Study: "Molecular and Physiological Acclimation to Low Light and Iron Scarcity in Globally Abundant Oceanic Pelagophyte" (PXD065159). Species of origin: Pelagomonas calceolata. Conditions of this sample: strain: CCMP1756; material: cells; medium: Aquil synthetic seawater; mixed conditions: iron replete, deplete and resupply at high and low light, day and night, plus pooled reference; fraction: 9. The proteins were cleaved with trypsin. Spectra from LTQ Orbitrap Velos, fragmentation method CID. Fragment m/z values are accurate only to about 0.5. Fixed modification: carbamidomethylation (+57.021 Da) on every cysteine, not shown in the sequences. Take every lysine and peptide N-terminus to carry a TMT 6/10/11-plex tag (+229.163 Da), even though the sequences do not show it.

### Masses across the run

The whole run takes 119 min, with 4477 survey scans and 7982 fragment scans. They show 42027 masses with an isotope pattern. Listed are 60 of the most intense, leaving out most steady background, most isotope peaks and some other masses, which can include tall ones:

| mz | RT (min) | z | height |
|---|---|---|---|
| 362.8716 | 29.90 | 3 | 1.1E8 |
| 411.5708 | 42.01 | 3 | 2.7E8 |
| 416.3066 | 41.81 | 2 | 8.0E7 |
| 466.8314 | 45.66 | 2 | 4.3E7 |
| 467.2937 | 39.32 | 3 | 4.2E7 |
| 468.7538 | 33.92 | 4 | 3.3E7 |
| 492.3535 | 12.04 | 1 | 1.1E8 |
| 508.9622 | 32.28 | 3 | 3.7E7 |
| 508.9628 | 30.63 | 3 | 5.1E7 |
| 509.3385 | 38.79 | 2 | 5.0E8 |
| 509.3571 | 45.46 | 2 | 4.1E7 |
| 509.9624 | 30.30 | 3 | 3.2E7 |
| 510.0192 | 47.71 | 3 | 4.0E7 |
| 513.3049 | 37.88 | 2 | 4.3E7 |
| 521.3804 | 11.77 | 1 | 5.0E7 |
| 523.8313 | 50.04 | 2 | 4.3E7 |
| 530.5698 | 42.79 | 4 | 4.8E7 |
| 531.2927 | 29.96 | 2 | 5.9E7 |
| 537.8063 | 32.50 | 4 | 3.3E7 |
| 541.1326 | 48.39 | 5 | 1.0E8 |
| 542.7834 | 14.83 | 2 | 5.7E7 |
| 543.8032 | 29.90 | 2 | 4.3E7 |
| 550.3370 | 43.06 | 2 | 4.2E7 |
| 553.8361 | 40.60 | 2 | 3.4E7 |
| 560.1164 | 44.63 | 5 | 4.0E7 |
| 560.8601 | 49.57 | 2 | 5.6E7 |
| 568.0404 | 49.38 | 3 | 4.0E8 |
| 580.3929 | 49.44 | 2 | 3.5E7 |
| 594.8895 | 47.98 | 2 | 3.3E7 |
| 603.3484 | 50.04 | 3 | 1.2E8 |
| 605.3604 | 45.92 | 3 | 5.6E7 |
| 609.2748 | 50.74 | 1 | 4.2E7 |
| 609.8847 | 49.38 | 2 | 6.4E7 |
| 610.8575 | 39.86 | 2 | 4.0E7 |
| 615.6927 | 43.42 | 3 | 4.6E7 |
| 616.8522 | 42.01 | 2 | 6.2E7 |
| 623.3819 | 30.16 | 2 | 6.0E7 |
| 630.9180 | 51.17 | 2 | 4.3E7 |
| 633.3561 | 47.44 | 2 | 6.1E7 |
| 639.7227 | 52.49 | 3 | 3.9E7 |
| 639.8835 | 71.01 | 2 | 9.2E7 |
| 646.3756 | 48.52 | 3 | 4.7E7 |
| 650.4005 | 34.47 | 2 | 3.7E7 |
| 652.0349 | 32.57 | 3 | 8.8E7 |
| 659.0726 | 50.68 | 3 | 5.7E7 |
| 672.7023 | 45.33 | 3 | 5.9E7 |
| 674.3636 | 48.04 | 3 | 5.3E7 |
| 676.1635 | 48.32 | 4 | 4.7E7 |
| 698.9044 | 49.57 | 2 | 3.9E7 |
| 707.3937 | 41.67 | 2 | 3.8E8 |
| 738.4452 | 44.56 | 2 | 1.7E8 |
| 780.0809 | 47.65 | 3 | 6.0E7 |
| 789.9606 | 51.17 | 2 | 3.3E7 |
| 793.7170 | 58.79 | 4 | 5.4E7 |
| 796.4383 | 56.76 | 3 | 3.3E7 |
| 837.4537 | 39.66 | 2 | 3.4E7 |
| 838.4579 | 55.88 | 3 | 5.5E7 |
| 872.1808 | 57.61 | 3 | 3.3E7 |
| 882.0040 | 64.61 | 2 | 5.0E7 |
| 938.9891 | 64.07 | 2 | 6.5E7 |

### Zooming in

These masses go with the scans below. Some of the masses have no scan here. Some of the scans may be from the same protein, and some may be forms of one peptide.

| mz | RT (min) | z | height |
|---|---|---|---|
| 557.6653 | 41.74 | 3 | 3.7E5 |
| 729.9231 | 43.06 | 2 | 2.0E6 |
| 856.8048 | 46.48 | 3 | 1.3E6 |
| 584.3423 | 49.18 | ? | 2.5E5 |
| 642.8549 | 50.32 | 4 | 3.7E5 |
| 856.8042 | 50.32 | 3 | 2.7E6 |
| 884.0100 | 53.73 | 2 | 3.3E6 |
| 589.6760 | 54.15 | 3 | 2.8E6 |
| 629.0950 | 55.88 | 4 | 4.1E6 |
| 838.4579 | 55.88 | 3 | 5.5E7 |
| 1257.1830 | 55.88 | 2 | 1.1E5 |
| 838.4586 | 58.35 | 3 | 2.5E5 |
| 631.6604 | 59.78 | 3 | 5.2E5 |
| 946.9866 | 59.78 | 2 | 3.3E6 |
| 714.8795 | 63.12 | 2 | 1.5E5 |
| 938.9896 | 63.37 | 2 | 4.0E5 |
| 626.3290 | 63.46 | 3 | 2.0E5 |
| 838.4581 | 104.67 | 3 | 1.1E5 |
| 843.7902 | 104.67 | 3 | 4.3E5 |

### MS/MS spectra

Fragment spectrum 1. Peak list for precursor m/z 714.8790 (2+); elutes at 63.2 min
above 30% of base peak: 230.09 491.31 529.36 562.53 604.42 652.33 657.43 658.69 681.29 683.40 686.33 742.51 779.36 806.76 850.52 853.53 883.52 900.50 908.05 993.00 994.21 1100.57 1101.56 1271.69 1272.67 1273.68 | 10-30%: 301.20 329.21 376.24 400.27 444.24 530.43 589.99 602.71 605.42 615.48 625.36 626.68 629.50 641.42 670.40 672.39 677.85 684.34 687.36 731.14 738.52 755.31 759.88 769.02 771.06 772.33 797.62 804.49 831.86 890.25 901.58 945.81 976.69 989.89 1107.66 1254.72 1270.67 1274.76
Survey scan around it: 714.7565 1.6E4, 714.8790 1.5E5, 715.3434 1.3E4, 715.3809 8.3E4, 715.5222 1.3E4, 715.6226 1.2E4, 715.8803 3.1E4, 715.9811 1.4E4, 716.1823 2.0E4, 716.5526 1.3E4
Call: VAEQFTAMFR
Conf.: 0.99
Protein: Tubulin beta chain (PCAL00307_LOCUS15968, A0A6S8X193)
Matched peaks:
y5 625.36
y6 772.33
y7 900.50
y9 1100.57
b1 329.21
b2 400.27
b3 529.36
b4 657.43
b5 804.49
b7 976.69
b8 1107.66
b9 1254.72
y6-NH3 755.31
a1 301.20
a4 629.50
b3+i 530.43
y7+i 901.58
y9+i 1101.56

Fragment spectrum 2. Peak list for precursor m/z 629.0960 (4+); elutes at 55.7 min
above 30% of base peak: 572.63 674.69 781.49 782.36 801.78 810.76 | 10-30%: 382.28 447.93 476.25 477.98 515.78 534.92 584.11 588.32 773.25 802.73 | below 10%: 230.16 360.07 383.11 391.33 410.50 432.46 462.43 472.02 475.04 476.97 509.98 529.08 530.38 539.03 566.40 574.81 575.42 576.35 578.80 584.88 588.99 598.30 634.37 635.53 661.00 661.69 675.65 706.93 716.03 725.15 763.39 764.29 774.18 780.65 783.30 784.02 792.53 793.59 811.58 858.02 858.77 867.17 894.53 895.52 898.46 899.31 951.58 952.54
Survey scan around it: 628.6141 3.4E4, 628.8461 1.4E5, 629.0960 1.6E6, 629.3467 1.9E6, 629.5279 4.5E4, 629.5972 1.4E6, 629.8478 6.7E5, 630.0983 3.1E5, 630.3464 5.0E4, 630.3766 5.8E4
Call: MATTFIGNTTAVQETWKR
Conf.: 0.99
Protein: Tubulin beta chain (PCAL00307_LOCUS15968, A0A6S8X193)
Matched peaks:
y7^2 588.32
y9^2 674.69
y10^2 725.15
y12^2 810.76
y13^2 867.17
b2 432.46
b5 781.49
b6 894.53
b6^2 447.93
b7 951.58
b7^2 476.25
b9^2 584.11
b5-H2O 763.39
b4 or b10^2 634.37
b6+i 895.52
b7+i 952.54

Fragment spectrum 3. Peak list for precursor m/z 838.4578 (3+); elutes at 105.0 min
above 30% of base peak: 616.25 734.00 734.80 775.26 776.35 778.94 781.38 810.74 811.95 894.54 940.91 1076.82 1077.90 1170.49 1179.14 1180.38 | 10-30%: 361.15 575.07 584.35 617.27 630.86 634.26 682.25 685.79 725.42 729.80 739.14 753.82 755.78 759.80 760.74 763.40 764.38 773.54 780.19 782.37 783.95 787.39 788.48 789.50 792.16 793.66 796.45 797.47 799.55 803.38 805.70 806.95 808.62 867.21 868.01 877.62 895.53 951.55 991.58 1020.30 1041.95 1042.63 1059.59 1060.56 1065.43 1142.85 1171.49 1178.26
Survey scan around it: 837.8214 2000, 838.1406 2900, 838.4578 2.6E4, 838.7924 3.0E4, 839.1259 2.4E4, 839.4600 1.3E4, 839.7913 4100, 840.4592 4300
The same neutral mass as scan 2, at another charge, but 49 min later. Recurring here: that scan's b5, b6, b7, y12^2 and y13^2.
Call: MATTFIGNTTAVQETWKR
Conf.: 0.99
Protein: Tubulin beta chain (PCAL00307_LOCUS15968, A0A6S8X193)
Matched peaks:
y6 1076.82
y12^2 810.74
y13^2 867.21
y14^2 940.91
y16^2 1041.95
b1 361.15
b5 781.38
b6 894.54
b7 951.55
b8 1065.43
b17^2 1170.49
y6-NH3 1059.59
b5-H2O 763.40
b9-H2O^2 575.07
b4 or b10^2 634.26
b5+i 782.37
b6+i 895.53
y6-NH3+i 1060.56

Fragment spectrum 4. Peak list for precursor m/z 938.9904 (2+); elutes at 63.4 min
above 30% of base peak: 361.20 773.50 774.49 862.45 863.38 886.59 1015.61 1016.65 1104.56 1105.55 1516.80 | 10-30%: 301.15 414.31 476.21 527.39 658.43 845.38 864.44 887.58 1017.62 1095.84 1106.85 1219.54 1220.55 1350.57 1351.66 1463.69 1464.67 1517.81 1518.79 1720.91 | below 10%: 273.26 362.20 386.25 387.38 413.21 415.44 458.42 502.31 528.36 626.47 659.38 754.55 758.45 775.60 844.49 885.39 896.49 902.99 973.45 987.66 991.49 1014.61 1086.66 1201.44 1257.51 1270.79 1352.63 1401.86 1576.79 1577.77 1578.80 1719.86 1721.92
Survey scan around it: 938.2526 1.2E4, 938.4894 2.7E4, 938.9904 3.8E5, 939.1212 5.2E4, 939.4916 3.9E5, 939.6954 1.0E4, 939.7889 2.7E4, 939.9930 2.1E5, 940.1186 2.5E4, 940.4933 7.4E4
Call: AILMDLEPGTMDSVR
Conf.: 0.99
Protein: Tubulin beta chain (PCAL00307_LOCUS15968, A0A6S8X193)
Matched peaks:
y3 361.20
y4 476.21
y8 862.45
y9 991.49
y10 1104.56
y11 1219.54
y12 1350.57
y13 1463.69
y14 1576.79
b1 301.15
b2 414.31
b3 527.39
b4 658.43
b5 773.50
b6 886.59
b7 1015.61
b10 1270.79
b11 1401.86
b12 1516.80
y8-H2O 844.49
y8-NH3 845.38
y9-H2O 973.45
y10-H2O 1086.66
y11-H2O 1201.44
a1 273.26
a2 386.25
a7 987.66
y3+i 362.20
b2+i 415.44
b3+i 528.36
b4+i 659.38
b5+i 774.49
y8+i 863.38
b6+i 887.58
b7+i 1016.65
y10+i 1105.55
y11+i 1220.55
y12+i 1351.66
y13+i 1464.67
b12+i 1517.81
y14+i 1577.77

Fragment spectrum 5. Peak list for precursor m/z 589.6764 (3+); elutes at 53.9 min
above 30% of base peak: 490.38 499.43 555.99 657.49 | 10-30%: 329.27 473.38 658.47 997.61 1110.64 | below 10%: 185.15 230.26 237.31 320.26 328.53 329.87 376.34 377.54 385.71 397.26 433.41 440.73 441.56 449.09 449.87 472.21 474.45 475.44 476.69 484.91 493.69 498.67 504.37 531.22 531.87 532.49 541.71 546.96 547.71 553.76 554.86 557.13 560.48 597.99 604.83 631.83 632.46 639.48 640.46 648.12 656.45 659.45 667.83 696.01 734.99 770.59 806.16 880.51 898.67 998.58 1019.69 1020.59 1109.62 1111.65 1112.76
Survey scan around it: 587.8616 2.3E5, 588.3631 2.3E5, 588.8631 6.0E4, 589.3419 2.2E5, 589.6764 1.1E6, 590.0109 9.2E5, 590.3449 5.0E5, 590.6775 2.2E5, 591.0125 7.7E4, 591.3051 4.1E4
Call: VMSTYSVIPSPK
Conf.: 0.99
Protein: Tubulin beta chain (PCAL00307_LOCUS15968, A0A6S8X193)
Matched peaks:
y1 376.34
y2 473.38
y2^2 237.31
y4 657.49
y5 770.59
y5^2 385.71
b1 329.27
b6^2 449.87
b7 997.61
b7^2 499.43
b8 1110.64
b8^2 555.99
b10^2 648.12
b6-H2O 880.51
b6-H2O^2 440.73
b7-H2O^2 490.38
b8-H2O^2 546.96
y1+i 377.54
y2+i 474.45
y4+i 658.47
b7+i 998.58
b8+i 1111.65

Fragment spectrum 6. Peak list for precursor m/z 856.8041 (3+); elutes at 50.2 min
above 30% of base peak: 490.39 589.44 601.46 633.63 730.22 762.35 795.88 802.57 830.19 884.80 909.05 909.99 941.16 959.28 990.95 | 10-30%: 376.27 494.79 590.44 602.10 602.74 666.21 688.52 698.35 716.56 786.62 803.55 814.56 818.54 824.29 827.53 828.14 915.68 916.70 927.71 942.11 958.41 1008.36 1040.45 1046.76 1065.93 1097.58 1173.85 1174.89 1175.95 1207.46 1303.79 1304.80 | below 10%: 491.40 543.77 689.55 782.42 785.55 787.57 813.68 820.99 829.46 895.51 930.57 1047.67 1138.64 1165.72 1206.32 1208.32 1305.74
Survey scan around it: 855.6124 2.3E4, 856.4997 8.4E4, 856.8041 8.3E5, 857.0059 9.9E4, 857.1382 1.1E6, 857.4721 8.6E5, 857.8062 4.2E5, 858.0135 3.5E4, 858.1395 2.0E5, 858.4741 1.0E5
Call: M(ox)STKEVDEQMLNVVNK
Conf.: 0.98
Protein: Tubulin beta chain (PCAL00307_LOCUS15968, A0A6S8X193)
Matched peaks:
y1 376.27
y2 490.39
y3 589.44
y4 688.52
y5 802.57
y6 915.68
y7 1046.76
y8 1174.89
y9 1303.79
y12^2 824.29
b7^2 633.63
b8^2 698.35
b9^2 762.35
b10^2 827.53
b12^2 941.16
b13^2 990.95
b14^2 1040.45
y5-NH3 785.55
b10-H2O^2 818.54
y2+i 491.40
y3+i 590.44
y4+i 689.55
y5+i 803.55
y6+i 916.70
y7+i 1047.67
y8+i 1175.95
y9+i 1304.80

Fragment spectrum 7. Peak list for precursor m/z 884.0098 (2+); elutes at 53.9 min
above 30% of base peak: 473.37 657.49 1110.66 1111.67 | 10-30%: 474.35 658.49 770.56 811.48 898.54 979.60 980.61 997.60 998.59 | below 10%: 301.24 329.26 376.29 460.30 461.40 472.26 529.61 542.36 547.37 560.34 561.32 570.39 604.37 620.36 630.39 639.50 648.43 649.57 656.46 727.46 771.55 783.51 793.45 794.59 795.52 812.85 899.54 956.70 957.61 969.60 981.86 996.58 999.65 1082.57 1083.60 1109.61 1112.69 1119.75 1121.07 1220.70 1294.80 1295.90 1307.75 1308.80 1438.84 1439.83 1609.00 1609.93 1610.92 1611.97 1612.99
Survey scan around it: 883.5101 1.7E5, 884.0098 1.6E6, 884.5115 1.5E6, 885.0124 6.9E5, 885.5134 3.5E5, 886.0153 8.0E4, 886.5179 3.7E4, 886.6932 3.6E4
Same neutral mass as scan 5, in a different charge state and at about the same time. Recurring here: scan 5's b1, b7, b8, y1, y2, y4 and y5.
Call: VMSTYSVIPSPK
Conf.: 0.99
Protein: Tubulin beta chain (PCAL00307_LOCUS15968, A0A6S8X193)
Matched peaks:
y1 376.29
y2 473.37
y4 657.49
y5 770.56
y7 956.70
y8 1119.75
y9 1220.70
y10 1307.75
y11 1438.84
b1 329.26
b2 460.30
b3 547.37
b4 648.43
b5 811.48
b6 898.54
b7 997.60
b8 1110.66
b10 1294.80
y3-H2O 542.36
y4-H2O 639.50
b4-H2O 630.39
b5-H2O 793.45
b7-H2O 979.60
a1 301.24
a5 783.51
a7 969.60
b2+i 461.40
y2+i 474.35
b4+i 649.57
y4+i 658.49
y5+i 771.55
b5-H2O+i 794.59
b6+i 899.54
y7+i 957.61
b7-H2O+i 980.61
b7+i 998.59
b8+i 1111.67
b10+i 1295.90
y10+i 1308.80
y11+i 1439.83

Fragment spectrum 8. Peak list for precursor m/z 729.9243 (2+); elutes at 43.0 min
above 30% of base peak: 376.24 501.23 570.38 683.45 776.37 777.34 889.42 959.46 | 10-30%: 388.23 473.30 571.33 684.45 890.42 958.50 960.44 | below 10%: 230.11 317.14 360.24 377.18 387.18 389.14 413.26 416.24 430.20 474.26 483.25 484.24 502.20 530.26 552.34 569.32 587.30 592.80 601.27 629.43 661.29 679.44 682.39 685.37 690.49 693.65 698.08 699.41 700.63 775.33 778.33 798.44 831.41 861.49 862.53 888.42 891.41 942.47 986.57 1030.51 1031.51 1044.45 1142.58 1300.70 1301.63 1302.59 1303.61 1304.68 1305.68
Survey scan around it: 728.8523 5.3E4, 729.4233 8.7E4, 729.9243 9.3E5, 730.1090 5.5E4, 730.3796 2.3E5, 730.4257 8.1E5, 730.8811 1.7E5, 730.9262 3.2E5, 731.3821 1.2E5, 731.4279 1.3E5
Call: SAICDIPPK
Conf.: 0.99
Protein: Tubulin beta chain (PCAL00307_LOCUS15968, A0A6S8X193)
Matched peaks:
y1 376.24
y3 570.38
y4 683.45
y5 798.44
y6 958.50
y8 1142.58
b1 317.14
b2 388.23
b3 501.23
b4 661.29
b5 776.37
b6 889.42
b7 986.57
y3-H2O 552.34
b3-H2O 483.25
a2 360.24
a6 861.49
y2 or a3 473.30
y1+i 377.18
b2+i 389.14
b3+i 502.20
y3+i 571.33
y4+i 684.45
b5+i 777.34
b6+i 890.42

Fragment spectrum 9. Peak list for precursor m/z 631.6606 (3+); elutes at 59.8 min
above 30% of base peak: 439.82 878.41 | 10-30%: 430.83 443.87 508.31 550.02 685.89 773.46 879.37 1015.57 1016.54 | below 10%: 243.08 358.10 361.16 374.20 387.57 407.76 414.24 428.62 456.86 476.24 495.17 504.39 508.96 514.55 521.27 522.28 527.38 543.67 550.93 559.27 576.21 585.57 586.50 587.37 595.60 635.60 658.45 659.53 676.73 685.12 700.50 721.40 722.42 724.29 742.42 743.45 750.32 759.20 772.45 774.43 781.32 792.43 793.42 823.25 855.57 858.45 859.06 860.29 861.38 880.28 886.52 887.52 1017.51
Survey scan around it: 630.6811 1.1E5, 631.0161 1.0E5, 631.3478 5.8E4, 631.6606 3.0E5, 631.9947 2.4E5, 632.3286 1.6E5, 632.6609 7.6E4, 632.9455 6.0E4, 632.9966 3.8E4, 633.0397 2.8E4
Compared with scan 4, this peptide measures about 15.99 Da heavier. Recurring here: that scan's b3, b4, b5, b6, b7 and y4. Moved by the same mass: scan 4's y8 to 878.41.
Call: AILMDLEPGTM(ox)DSVR
Conf.: 0.99
Protein: Tubulin beta chain (PCAL00307_LOCUS15968, A0A6S8X193)
Matched peaks:
y4 476.24
y7 781.32
y8 878.41
y8^2 439.82
y9^2 504.39
b3 527.38
b4 658.45
b5 773.46
b6 886.52
b6^2 443.87
b7 1015.57
b7^2 508.31
b9^2 585.57
y8-H2O^2 430.83
b4+i 659.53
b5+i 774.43
y8+i 879.37
b6+i 887.52
b7+i 1016.54

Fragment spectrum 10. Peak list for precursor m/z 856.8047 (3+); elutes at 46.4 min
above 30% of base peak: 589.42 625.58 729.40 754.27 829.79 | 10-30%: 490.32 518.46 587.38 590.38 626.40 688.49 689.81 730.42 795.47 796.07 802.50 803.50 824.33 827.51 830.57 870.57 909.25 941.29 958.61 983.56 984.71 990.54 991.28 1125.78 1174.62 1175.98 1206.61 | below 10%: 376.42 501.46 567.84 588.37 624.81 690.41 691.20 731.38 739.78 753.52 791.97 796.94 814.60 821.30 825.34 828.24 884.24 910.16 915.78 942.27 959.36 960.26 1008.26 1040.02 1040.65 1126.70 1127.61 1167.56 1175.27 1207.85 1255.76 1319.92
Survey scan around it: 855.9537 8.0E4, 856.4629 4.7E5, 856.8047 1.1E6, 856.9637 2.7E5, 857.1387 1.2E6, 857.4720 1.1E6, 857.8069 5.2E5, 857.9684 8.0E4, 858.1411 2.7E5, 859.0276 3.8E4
The same precursor as scan 6, but 4 min earlier. A modification may sit on another residue here, which would move the fragments between the two sites. The peaks in common include scan 6's b13^2, b14^2, y1, y2, y3, y4, y5 and y6.
Call: MSTKEVDEQM(ox)LNVVNK
Conf.: 0.99
Protein: Tubulin beta chain (PCAL00307_LOCUS15968, A0A6S8X193)
Matched peaks:
y1 376.42
y2 490.32
y3 589.42
y4 688.49
y5 802.50
y6 915.78
y9 1319.92
b5^2 518.46
b6^2 567.84
b7^2 625.58
b8^2 689.81
b9^2 754.27
b10^2 827.51
b11^2 884.24
b12^2 941.29
b13^2 990.54
b14^2 1040.02
y3+i 590.38
y5+i 803.50

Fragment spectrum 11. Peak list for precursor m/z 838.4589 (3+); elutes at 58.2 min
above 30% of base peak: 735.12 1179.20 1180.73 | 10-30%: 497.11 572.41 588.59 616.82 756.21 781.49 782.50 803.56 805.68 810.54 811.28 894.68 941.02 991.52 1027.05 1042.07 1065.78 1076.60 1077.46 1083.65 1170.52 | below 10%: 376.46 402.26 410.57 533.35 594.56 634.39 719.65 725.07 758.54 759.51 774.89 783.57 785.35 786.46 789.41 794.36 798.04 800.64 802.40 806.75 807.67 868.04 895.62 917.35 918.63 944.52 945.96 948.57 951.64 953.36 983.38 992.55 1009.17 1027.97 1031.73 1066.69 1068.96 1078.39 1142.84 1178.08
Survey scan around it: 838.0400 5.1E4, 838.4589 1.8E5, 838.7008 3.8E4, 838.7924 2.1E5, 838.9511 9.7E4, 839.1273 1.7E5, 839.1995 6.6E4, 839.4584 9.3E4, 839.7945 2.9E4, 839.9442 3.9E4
The same neutral mass as scan 2, at another charge, but 2 min later. Shared peaks include scan 2's b5, b6, b7, y7^2, y10^2 and y12^2.
Call: MATTFIGNTTAVQETWKR
Conf.: 0.99
Protein: Tubulin beta chain (PCAL00307_LOCUS15968, A0A6S8X193)
Matched peaks:
y4^2 410.57
y5 948.57
y6 1076.60
y7^2 588.59
y10^2 725.07
y12^2 810.54
y17^2 1077.46
b3 533.35
b5 781.49
b6 894.68
b7 951.64
b8 1065.78
b12^2 719.65
b17^2 1170.52
b16^2 or y15^2 991.52
b5+i 782.50
b6+i 895.62
b8+i 1066.69

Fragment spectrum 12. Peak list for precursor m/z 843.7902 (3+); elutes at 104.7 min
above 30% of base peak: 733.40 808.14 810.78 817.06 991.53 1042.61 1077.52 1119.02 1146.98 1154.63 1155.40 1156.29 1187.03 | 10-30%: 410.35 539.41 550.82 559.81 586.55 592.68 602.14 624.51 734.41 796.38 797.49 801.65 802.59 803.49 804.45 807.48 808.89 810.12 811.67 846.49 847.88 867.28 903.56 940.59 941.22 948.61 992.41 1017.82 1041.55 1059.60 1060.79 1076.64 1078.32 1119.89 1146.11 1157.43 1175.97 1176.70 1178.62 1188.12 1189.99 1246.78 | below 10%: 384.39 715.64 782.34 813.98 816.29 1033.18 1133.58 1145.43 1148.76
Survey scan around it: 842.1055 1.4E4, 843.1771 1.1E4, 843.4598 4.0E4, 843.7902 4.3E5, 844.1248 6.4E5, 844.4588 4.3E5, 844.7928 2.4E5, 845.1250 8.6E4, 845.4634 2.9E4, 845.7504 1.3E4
Against scan 2, this peptide measures about 15.99 Da heavier. The peaks in common include scan 2's y12^2 and y13^2. Moved by the same mass: scan 2's b5 to 797.49.
Call: M(ox)ATTFIGNTTAVQETWKR
Conf.: 0.95
Protein: Tubulin beta chain (PCAL00307_LOCUS15968, A0A6S8X193)
Matched peaks:
y4^2 410.35
y5 948.61
y6 1076.64
y8 1246.78
y12^2 810.78
y13^2 867.28
y14^2 940.59
y15^2 991.53
y16^2 1041.55
y17^2 1077.52
b5 797.49
b17^2 1178.62
y6-NH3 1059.60
y11^2 or b13-H2O^2 782.34

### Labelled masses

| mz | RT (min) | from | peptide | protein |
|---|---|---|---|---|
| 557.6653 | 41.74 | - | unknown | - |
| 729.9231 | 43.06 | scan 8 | SAICDIPPK | Tubulin beta chain (A0A6S8X193) |
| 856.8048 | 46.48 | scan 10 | MSTKEVDEQM(ox)LNVVNK | Tubulin beta chain (A0A6S8X193) |
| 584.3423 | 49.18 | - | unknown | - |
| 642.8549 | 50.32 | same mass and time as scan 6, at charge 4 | M(ox)STKEVDEQMLNVVNK | Tubulin beta chain (A0A6S8X193) |
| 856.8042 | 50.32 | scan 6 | M(ox)STKEVDEQMLNVVNK | Tubulin beta chain (A0A6S8X193) |
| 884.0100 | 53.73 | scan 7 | VMSTYSVIPSPK | Tubulin beta chain (A0A6S8X193) |
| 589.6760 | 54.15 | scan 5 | VMSTYSVIPSPK | Tubulin beta chain (A0A6S8X193) |
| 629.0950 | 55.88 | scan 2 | MATTFIGNTTAVQETWKR | Tubulin beta chain (A0A6S8X193) |
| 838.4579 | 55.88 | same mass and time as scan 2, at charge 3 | MATTFIGNTTAVQETWKR | Tubulin beta chain (A0A6S8X193) |
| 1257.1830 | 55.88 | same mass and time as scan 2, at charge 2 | MATTFIGNTTAVQETWKR | Tubulin beta chain (A0A6S8X193) |
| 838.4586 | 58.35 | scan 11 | MATTFIGNTTAVQETWKR | Tubulin beta chain (A0A6S8X193) |
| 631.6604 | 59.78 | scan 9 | AILMDLEPGTM(ox)DSVR | Tubulin beta chain (A0A6S8X193) |
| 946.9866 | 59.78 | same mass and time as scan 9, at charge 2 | AILMDLEPGTM(ox)DSVR | Tubulin beta chain (A0A6S8X193) |
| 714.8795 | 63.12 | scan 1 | VAEQFTAMFR | Tubulin beta chain (A0A6S8X193) |
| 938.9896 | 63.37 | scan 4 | AILMDLEPGTMDSVR | Tubulin beta chain (A0A6S8X193) |
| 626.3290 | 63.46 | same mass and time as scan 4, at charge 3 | AILMDLEPGTMDSVR | Tubulin beta chain (A0A6S8X193) |
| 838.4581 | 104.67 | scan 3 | MATTFIGNTTAVQETWKR | Tubulin beta chain (A0A6S8X193) |
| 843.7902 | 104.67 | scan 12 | M(ox)ATTFIGNTTAVQETWKR | Tubulin beta chain (A0A6S8X193) |

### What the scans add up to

- Scans 1, 2, 3, 4, 5, 6, 7, 8, 9, 10, 11 and 12: 6 peptides of Tubulin beta chain (PCAL00307_LOCUS15968, A0A6S8X193). These scans cover residues 63-77, 163-174, 321-336, 351-359 and 363-390 of its 446 residues.